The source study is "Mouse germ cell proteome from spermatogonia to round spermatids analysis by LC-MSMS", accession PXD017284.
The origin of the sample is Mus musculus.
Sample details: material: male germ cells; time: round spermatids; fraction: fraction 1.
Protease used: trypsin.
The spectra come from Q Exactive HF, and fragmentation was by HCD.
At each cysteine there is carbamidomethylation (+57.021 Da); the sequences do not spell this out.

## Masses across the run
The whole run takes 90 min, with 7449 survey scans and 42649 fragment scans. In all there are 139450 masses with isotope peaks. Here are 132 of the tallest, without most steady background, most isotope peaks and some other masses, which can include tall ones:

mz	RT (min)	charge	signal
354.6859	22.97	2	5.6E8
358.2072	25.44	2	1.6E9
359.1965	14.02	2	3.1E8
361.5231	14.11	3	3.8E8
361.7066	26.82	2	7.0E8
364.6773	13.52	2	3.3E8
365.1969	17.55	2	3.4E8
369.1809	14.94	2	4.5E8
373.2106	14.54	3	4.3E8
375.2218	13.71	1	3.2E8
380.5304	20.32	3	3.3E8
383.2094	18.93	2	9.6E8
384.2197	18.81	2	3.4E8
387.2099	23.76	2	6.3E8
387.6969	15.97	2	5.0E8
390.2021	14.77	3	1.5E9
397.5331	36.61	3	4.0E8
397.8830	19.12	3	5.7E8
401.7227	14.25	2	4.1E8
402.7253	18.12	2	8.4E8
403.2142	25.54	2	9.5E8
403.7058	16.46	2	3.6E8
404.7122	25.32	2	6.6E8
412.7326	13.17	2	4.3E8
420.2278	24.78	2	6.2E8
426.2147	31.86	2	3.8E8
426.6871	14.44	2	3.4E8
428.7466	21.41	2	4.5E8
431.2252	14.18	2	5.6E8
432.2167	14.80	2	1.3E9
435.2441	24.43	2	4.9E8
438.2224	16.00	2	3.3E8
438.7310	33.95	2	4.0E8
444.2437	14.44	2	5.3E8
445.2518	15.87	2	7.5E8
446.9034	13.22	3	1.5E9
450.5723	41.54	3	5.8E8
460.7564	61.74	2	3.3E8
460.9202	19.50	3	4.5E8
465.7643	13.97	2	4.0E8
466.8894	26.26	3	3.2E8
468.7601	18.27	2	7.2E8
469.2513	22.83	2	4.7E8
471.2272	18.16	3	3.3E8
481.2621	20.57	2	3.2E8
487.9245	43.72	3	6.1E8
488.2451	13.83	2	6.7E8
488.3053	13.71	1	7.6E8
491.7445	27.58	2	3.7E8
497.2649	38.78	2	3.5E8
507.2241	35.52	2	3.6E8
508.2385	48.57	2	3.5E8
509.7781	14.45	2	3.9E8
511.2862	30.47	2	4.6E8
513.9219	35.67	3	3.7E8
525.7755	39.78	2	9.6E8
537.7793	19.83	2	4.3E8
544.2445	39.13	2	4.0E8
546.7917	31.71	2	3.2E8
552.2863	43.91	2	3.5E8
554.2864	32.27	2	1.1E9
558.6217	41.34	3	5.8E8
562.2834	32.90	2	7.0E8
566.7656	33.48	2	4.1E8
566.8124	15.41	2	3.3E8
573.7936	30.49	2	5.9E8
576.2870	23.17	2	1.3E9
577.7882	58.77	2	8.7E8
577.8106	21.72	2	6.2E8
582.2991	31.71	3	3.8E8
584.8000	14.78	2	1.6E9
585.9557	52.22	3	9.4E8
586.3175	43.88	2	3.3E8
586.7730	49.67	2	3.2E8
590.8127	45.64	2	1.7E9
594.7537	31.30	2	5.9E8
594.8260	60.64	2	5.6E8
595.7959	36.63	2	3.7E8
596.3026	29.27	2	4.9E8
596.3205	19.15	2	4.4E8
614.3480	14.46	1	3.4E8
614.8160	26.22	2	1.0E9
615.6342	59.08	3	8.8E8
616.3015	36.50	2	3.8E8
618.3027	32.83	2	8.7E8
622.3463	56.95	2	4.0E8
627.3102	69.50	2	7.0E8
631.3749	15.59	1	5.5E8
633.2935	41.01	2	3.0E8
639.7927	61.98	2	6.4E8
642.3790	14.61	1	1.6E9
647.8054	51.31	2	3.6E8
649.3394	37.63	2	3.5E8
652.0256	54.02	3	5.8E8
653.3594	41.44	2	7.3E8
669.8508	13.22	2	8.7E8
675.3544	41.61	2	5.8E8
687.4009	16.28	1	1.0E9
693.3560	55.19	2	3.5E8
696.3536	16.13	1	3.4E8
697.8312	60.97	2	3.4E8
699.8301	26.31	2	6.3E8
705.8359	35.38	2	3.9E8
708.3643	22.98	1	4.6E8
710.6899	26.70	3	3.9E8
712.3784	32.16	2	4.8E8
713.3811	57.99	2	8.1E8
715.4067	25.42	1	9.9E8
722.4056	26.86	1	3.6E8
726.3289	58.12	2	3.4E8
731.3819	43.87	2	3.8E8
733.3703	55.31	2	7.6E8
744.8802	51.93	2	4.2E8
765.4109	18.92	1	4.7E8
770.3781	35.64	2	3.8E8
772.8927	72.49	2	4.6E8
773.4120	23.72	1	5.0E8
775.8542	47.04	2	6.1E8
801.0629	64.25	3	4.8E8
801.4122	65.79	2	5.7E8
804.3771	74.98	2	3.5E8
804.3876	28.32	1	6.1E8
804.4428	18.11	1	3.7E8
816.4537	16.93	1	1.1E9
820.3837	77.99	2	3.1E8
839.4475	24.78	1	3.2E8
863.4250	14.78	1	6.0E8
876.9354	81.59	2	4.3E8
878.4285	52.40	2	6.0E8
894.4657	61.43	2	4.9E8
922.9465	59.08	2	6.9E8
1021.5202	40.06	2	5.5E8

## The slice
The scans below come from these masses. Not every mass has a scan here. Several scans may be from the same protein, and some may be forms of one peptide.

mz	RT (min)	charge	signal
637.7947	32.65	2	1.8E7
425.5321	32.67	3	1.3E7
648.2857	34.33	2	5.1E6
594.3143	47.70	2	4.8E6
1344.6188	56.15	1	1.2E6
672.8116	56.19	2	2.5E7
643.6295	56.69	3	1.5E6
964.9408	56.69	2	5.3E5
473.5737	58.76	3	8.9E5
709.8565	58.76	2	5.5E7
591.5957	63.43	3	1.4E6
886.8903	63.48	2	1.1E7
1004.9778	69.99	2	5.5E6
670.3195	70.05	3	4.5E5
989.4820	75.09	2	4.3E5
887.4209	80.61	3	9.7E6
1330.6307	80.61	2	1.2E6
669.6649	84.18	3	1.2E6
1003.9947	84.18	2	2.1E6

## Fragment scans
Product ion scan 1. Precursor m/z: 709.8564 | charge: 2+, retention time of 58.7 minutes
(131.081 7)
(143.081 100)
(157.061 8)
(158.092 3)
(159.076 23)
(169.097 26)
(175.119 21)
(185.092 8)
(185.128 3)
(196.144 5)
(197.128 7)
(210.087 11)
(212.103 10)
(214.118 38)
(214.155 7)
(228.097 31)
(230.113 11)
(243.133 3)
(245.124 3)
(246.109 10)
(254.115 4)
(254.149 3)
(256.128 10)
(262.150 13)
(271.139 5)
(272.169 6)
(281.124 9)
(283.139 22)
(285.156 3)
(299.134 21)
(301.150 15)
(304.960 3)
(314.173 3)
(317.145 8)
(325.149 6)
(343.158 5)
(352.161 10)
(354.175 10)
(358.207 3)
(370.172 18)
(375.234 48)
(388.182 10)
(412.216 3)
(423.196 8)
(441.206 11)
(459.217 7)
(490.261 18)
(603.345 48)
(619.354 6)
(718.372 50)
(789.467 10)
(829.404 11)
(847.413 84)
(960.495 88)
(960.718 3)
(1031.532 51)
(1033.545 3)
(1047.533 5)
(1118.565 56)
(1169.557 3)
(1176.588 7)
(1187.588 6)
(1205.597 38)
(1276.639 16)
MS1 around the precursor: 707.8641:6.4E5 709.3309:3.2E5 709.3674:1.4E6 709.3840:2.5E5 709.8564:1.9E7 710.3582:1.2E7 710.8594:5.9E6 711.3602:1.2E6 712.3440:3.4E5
Top candidate: AAASSALEDLDLSR (prob. 0.99)
Assigned peaks:
y1 175.12
y2 262.15
y3 375.23
y4 490.26
y5 603.35
y6 718.37
y7 847.41
y8 960.50
y9 1031.53
y10 1118.57
y11 1205.60
y12 1276.64
b2 143.08
b3 214.12
b4 301.15
b5 388.18
b6 459.22
y1-NH3 158.09
y2-NH3 245.12
y3-NH3 358.21
y7-H2O 829.40
y11-H2O 1187.59
b4-H2O 283.14
b5-H2O 370.17
b6-H2O 441.21
internal AS-CO 131.08
internal AS 159.08
internal AL 185.13
internal AAS-H2O 212.10
internal ASS-H2O 228.10
internal AAS 230.11
internal LE 243.13
internal ASS 246.11
internal ALE 314.17
internal AASS 317.15

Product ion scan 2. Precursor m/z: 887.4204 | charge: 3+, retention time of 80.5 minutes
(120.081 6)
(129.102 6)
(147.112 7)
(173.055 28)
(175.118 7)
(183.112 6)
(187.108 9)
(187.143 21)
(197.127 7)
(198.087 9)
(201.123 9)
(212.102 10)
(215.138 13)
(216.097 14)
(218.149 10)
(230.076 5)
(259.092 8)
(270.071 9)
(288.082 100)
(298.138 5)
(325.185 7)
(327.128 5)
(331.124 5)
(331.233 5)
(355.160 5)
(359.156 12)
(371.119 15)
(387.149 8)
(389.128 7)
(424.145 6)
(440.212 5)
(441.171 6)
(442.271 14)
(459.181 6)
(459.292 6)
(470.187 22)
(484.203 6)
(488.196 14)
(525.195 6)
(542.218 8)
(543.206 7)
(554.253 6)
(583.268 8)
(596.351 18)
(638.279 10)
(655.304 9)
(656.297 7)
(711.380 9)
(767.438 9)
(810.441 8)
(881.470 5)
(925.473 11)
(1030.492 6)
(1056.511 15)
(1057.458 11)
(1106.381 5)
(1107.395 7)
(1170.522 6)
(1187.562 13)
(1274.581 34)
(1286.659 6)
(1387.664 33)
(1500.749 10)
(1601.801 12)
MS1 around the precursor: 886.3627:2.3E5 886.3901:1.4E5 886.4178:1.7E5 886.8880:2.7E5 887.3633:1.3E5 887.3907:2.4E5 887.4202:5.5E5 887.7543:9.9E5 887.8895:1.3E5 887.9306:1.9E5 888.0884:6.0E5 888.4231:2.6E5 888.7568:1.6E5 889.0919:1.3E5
Top candidate: DGDVTITNDGATILSMMDVDHQIAK (prob. 0.99)
Assigned peaks:
y1 147.11
y2 218.15
y3 331.23
y4 459.29
y5 596.35
y6 711.38
y7 810.44
y8 925.47
y9 1056.51
y10 1187.56
y11 1274.58
y12 1387.66
y13 1500.75
y14 1601.80
y19++ 1030.49
b2 173.06
b3 288.08
b4 387.15
b5 488.20
y1-H2O 129.10
y2-NH3 201.12
y10-NH3 1170.52
b3-H2O 270.07
b5-H2O 470.19
b6-H2O 583.27
a4 359.16
internal TI-CO 187.14
internal TI-H2O 197.13
internal TN-H2O 198.09
internal TI 215.14
internal TN 216.10
internal ND 230.08
internal TND 331.12

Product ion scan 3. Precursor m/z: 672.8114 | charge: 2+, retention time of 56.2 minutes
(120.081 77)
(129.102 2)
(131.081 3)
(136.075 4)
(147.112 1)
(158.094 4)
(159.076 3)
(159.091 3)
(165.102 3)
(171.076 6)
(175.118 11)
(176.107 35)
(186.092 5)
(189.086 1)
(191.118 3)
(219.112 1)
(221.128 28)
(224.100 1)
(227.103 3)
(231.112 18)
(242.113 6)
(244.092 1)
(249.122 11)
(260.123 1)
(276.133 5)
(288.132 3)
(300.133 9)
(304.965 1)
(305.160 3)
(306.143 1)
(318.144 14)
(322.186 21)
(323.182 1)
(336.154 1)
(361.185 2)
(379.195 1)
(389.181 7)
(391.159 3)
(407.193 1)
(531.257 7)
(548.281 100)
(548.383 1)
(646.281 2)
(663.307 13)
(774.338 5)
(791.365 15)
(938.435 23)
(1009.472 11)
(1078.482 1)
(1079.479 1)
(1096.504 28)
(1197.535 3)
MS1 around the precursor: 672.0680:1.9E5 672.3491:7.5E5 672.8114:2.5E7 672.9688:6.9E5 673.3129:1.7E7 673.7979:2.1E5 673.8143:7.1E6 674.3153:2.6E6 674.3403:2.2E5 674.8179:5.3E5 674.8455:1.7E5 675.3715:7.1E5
Top candidate: FTSAFQDPEFR (prob. 0.99)
Assigned peaks:
y1 175.12
y2 322.19
y4 548.28
y5 663.31
y6 791.37
y7 938.44
y8 1009.47
y9 1096.50
b2 249.12
b3 336.15
b4 407.19
y1-NH3 158.09
y2-NH3 305.16
y4-NH3 531.26
y5-NH3 646.28
y6-NH3 774.34
y9-H2O 1078.48
y9-NH3 1079.48
b2-H2O 231.11
b3-H2O 318.14
b4-H2O 389.18
a2 221.13
a4 379.20
internal SA-CO 131.08
internal SA 159.08
internal TS-H2O 171.08
internal TS 189.09
internal AF-CO 191.12
internal AF 219.11
internal PE 227.10
internal TSA-H2O 242.11
internal QD 244.09
internal TSA 260.12
internal FQ 276.13
internal SAF-H2O 288.13
internal SAF 306.14
internal FQD 391.16
immonium F 120.08

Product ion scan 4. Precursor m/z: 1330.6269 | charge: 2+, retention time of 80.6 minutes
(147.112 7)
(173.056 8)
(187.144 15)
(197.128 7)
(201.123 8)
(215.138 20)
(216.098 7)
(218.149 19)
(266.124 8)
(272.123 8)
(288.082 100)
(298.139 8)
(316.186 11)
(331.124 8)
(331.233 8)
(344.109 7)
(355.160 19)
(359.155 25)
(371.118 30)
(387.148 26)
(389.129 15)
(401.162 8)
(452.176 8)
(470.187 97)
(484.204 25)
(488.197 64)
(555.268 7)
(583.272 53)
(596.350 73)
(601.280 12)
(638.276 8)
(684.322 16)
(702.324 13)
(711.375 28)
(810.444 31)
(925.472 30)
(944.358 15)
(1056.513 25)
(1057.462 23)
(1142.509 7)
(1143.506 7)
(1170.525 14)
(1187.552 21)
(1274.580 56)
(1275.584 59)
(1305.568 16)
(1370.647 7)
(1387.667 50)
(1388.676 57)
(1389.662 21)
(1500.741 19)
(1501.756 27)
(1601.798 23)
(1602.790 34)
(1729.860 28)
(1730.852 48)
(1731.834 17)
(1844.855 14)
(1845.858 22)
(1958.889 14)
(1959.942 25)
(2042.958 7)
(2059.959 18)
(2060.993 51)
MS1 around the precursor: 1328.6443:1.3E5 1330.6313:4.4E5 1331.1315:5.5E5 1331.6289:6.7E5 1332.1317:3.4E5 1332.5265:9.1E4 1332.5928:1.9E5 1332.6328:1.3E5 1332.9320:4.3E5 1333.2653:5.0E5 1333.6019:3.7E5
The same neutral mass as scan 2, at another charge and at about the same time. Recurring here: scan 2's y7, y8, y9, y10, y11, y12, y13 and y14.
Top candidate: DGDVTITNDGATILSMMDVDHQIAK (prob. 0.99)
Assigned peaks:
y1 147.11
y2 218.15
y3 331.23
y5 596.35
y6 711.38
y7 810.44
y8 925.47
y9 1056.51
y10 1187.55
y11 1274.58
y12 1387.67
y13 1500.74
y14 1601.80
y16 1729.86
y19 2059.96
b2 173.06
b3 288.08
b4 387.15
b5 488.20
b6 601.28
b7 702.32
y2-NH3 201.12
y10-NH3 1170.53
y12-NH3 1370.65
y19-NH3 2042.96
b5-H2O 470.19
b6-H2O 583.27
b7-H2O 684.32
a4 359.16
internal TI-CO 187.14
internal TI-H2O 197.13
internal TI 215.14
internal TN 216.10
internal HQ 266.12
internal GDV 272.12
internal TIT 316.19
internal TND 331.12
y11 isotope 1275.58
y12 isotope 1388.68
y13 isotope 1501.76
y14 isotope 1602.79
y16 isotope 1730.85

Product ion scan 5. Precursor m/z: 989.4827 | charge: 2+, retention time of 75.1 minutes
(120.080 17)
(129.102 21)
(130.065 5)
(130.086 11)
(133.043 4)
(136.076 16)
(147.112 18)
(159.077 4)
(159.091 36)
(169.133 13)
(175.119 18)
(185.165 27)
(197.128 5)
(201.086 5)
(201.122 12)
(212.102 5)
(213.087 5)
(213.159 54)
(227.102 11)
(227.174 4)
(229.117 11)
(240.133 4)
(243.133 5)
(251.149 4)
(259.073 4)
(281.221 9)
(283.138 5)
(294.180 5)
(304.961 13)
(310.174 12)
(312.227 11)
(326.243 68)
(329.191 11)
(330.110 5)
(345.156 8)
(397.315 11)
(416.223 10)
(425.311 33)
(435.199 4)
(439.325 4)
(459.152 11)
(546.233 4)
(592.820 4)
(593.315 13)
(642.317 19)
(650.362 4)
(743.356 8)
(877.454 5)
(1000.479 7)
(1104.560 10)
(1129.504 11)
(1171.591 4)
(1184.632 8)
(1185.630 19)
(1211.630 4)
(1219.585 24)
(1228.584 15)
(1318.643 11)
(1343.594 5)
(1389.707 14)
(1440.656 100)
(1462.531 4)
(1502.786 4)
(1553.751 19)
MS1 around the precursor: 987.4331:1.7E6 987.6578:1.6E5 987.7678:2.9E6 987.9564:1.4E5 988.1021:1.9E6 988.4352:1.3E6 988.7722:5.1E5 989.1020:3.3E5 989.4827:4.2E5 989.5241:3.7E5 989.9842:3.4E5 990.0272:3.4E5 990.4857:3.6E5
Top candidate: QM[Oxidation]AEIAVN[Deamidated]AVLTVADMER (prob. 0.60); alternatively another sequence or form (prob. 0.40)
Assigned peaks:
y1 175.12
y3 435.20
y10 1104.56
y11 1219.59
y12 1318.64
y13 1389.71
y14 1502.79
b2-CH4SO 212.10
b2-NH3 259.07
b3-CH4SO 283.14
b3-NH3 330.11
b4-NH3 459.15

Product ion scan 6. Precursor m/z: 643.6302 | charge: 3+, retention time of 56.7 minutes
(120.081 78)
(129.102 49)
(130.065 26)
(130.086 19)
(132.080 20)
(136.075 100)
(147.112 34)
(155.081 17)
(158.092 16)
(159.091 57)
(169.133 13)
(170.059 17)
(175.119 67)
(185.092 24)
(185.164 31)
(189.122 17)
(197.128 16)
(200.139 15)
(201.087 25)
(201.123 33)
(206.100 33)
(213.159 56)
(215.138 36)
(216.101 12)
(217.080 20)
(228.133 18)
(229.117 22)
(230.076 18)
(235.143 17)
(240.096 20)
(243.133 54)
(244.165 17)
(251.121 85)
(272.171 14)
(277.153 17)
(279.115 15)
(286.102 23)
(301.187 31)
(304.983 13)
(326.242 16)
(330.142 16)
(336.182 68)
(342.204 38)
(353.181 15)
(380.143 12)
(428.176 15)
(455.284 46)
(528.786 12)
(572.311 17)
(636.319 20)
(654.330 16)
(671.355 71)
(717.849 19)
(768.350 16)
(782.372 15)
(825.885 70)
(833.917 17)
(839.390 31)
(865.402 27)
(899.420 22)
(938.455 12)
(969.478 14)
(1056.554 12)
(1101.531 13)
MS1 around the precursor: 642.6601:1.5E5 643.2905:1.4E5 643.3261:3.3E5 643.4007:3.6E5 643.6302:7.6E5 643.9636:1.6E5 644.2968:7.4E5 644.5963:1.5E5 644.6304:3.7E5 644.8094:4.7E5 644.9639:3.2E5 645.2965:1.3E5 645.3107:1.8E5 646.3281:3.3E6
Top candidate: MFSEYAAEITDPENRR (prob. 0.90)
Assigned peaks:
y1 175.12
y5 671.36
y5++ 336.18
y11++ 636.32
y12++ 717.85
y13++ 782.37
y14++ 825.89
y15++ 899.42
b2 279.12
y1-NH3 158.09
y5-NH3 654.33
a2 251.12
internal SEY 380.14
immonium F 120.08
immonium Y 136.08

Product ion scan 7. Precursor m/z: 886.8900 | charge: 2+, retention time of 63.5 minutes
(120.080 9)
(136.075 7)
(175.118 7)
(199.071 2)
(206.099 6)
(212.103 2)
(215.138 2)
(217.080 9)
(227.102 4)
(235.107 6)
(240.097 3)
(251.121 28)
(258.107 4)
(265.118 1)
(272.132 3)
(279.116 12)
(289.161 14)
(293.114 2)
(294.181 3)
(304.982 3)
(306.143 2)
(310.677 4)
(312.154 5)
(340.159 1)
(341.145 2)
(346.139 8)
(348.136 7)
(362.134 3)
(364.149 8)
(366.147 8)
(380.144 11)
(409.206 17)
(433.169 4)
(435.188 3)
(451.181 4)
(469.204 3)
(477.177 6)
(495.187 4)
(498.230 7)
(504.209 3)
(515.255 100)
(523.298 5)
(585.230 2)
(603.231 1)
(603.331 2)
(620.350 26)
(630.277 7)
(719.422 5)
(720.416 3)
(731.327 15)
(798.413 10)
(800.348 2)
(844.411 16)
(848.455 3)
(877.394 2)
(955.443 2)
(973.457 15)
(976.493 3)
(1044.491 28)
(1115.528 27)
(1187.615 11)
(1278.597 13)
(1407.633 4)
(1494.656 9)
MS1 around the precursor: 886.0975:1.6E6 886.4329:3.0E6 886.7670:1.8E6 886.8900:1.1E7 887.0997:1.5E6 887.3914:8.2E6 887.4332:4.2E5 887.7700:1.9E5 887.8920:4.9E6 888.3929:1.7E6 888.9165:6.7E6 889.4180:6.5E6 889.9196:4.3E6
Relative to scan 6, this peptide measures about 156.10 Da lighter. Shared peaks include that scan's b2 and y1. Moved by the same mass: scan 6's y5 to 515.26 (y4 here).
Top candidate: MFSEYAAEITDPENR (prob. 0.99)
Assigned peaks:
y1 175.12
y2 289.16
y4 515.26
y5 630.28
y6 731.33
y7 844.41
y8 973.46
y9 1044.49
y10 1115.53
y11 1278.60
y12 1407.63
y13 1494.66
b2 279.12
b3 366.15
b4 495.19
y2-NH3 272.13
y4-NH3 498.23
y8-H2O 955.44
b3-H2O 348.14
b4-H2O 477.18
a2 251.12
internal SE-H2O 199.07
internal IT 215.14
internal SE 217.08
internal PE 227.10
internal FS 235.11
internal EY-CO 265.12
internal EY 293.11
internal YAA 306.14
internal PEN 341.15
internal FSE-H2O 346.14
internal SEY-H2O 362.13
internal FSE 364.15
internal SEY 380.14
internal EYAA 435.19
internal SEYA 451.18
immonium F 120.08
immonium Y 136.08
Looks chimeric with: EQFDTLTPEPPVDPNQEVPPGPPR/3 at m/z 886.10, with b2 258.11, y5 523.30, y6 620.35, y7 719.42, y8 848.46, y11 1187.62

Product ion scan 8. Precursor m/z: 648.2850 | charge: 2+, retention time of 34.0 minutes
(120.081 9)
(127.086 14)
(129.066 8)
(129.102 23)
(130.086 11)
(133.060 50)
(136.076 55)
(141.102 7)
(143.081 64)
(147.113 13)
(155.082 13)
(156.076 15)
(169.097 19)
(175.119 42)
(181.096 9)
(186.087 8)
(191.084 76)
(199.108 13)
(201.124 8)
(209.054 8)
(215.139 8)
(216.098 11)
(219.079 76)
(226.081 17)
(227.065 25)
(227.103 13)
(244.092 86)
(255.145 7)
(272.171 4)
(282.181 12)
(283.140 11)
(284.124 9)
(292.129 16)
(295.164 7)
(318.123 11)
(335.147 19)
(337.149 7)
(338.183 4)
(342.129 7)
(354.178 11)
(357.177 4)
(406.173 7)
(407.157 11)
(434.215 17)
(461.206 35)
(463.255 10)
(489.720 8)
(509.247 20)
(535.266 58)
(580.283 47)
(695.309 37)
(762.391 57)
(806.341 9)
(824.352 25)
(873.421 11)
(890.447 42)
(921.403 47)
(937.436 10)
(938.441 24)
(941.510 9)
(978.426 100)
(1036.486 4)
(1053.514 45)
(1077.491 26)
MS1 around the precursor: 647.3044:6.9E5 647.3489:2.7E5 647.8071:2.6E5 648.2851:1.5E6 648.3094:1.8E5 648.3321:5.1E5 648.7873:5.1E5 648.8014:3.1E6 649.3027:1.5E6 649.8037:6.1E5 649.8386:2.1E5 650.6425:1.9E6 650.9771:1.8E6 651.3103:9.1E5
Top candidate: SMVGPEDAGNYR (prob. 0.99)
Assigned peaks:
y1 175.12
y2 338.18
y4 509.25
y5 580.28
y6 695.31
y7 824.35
y8 921.40
y8++ 461.21
y9 978.43
y9++ 489.72
y10 1077.49
b2 219.08
y7-H2O 806.34
a2 191.08
internal GP-CO 127.09
internal AG 129.07
internal GP 155.08
internal PE-CO 199.11
internal PE 227.10
internal GPE 284.12
internal PED 342.13
internal AGNY 406.17
immonium Y 136.08
Looks chimeric with: DQYQNITVCR/2 at m/z 648.80, with b2 244.09, y2 335.15, b3 407.16, y3 434.22, y4 535.27, y6 762.39, y7 890.45, y8 1053.51

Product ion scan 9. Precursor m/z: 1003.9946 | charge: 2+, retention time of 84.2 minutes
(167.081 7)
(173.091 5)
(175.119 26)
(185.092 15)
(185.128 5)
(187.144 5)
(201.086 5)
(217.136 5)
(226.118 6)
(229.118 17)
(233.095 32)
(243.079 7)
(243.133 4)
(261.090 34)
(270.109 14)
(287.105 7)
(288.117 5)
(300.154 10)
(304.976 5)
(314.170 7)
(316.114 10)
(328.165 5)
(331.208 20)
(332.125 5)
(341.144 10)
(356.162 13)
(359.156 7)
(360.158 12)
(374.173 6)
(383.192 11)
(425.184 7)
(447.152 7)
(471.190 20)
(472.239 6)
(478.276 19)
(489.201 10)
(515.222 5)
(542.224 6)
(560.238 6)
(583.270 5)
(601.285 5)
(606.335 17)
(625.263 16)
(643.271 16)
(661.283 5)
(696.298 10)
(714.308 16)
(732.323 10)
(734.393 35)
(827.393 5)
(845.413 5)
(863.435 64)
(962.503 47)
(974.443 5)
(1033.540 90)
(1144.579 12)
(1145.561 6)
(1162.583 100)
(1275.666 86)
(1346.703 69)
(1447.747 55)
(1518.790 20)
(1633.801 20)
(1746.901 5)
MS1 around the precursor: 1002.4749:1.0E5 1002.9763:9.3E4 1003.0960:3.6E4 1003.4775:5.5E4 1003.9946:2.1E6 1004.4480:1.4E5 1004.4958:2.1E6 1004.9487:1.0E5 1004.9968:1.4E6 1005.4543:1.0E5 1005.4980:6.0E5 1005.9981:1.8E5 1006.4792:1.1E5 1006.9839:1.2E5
Top candidate: EMLDATALEAVEQQFGVR (prob. 0.99)
Assigned peaks:
y1 175.12
y3 331.21
y4 478.28
y5 606.34
y6 734.39
y7 863.44
y8 962.50
y9 1033.54
y10 1162.58
y11 1275.67
y12 1346.70
y13 1447.75
y14 1518.79
y15 1633.80
y16 1746.90
b2 261.09
b3 374.17
b4 489.20
b5 560.24
b6 661.28
b7 732.32
b8 845.41
b9 974.44
y10-H2O 1144.58
y10-NH3 1145.56
b2-H2O 243.08
b3-H2O 356.16
b4-H2O 471.19
b5-H2O 542.22
b6-H2O 643.27
b7-H2O 714.31
b8-H2O 827.39
a2 233.10
internal AT 173.09
internal AL 185.13
internal EA 201.09
internal LD 229.12
internal LE 243.13
internal DAT-H2O 270.11
internal DAT 288.12
internal LDA 300.15
internal ALE 314.17
internal DATA 359.16
internal MLD 360.16

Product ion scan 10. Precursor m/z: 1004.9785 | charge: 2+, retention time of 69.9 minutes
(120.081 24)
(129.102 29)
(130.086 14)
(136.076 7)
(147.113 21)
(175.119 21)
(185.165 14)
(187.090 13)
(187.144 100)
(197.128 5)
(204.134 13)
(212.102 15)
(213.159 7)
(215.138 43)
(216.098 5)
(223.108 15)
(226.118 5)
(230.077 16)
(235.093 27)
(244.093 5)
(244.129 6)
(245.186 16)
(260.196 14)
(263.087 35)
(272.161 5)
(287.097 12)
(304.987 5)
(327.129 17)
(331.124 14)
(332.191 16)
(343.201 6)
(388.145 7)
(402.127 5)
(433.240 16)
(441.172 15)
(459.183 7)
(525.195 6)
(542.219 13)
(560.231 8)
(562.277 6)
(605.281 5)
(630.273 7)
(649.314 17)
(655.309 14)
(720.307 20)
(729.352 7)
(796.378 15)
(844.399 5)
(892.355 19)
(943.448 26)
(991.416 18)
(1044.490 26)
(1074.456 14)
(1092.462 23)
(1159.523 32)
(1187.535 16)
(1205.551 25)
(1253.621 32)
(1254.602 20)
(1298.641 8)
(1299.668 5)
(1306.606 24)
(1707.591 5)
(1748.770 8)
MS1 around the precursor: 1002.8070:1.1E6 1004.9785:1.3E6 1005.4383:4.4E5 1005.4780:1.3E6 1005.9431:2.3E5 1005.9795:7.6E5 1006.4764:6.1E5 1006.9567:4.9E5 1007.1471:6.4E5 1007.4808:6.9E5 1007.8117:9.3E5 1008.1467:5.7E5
Top candidate: MMVDKDGDVTITNDGATIL (prob. 0.99)
Assigned peaks:
y2 245.19
b2 263.09
b5 605.28
b6 720.31
b8 892.36
b9 991.42
b10 1092.46
b11 1205.55
b12 1306.61
b10-H2O 1074.46
b11-H2O 1187.54
a2 235.09
internal DGA 244.09
internal NDG 287.10
internal TND 331.12
internal TNDG 388.15

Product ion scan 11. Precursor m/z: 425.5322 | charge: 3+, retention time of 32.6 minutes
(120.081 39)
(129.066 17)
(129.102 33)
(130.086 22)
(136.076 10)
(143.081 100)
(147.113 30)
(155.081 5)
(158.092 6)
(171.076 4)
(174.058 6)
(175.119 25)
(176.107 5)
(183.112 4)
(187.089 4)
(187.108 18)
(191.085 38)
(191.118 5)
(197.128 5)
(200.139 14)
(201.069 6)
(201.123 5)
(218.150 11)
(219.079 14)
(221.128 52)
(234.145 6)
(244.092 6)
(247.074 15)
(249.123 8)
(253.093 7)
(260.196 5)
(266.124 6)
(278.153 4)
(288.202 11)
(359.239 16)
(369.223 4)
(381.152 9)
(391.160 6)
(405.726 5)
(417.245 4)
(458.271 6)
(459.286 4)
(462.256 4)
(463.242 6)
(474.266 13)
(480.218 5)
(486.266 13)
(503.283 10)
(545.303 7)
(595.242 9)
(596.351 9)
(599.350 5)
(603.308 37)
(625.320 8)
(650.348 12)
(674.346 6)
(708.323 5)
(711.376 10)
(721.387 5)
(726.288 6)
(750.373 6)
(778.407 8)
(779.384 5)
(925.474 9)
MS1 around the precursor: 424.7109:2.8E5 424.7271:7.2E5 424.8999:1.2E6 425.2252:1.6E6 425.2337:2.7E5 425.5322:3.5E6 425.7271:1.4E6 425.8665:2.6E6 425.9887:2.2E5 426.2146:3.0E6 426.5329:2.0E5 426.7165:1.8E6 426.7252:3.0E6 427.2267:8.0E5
Against scan 4, this peptide measures about 1385.66 Da lighter. Recurring here: that scan's y1, y2, y5, y6 and y8.
Top candidate: SMMDVDHQIAK (prob. 0.99)
Assigned peaks:
y1 147.11
y2 218.15
y4 459.29
y5 596.35
y6 711.38
y7++ 405.73
y8 925.47
y8++ 463.24
b2 219.08
y1-H2O 129.10
y1-NH3 130.09
y2-H2O 200.14
y2-NH3 201.12
b2-H2O 201.07
a2 191.09
internal DHQ 381.15
internal VDHQ 480.22

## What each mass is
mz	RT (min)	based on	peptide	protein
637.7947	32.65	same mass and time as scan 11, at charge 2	SMMDVDHQIAK	Cct5
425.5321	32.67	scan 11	SMMDVDHQIAK	Cct5
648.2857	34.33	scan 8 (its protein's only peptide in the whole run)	SMVGPEDAGNYR	Izumo1 (rests on one peptide)
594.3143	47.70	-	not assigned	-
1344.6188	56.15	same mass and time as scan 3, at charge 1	FTSAFQDPEFR	Dnaaf2
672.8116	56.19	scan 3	FTSAFQDPEFR	Dnaaf2
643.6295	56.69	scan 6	MFSEYAAEITDPENRR	Dnaaf2
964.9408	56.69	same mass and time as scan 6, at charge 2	MFSEYAAEITDPENRR	Dnaaf2
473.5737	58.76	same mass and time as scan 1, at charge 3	AAASSALEDLDLSR	Dnaaf2
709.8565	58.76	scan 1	AAASSALEDLDLSR	Dnaaf2
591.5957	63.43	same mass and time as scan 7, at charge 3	MFSEYAAEITDPENR	Dnaaf2
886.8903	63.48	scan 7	MFSEYAAEITDPENR	Dnaaf2
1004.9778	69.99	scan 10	MMVDKDGDVTITNDGATIL	Cct5
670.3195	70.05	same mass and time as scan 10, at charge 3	MMVDKDGDVTITNDGATIL	Cct5
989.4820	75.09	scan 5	QM[Oxidation]AEIAVN[Deamidated]AVLTVADMER (uncertain)	Cct5, if the peptide is right
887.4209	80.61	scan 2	DGDVTITNDGATILSMMDVDHQIAK	Cct5
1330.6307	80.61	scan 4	DGDVTITNDGATILSMMDVDHQIAK	Cct5
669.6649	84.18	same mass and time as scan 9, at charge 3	EMLDATALEAVEQQFGVR	Dnaaf2
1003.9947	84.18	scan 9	EMLDATALEAVEQQFGVR	Dnaaf2

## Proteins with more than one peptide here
- Scans 1, 3, 6, 7 and 9: 5 peptides of Protein kintoun (Dnaaf2, Q8BPI1). These scans cover residues 4-17, 23-33, 35-50 and 161-178 of its 814 residues.
- Scans 2, 4, 10 and 11: 3 peptides of T-complex protein 1 subunit epsilon (Cct5, P80316). These scans cover residues 60-89 of its 541 residues. Scan 5 may belong here too.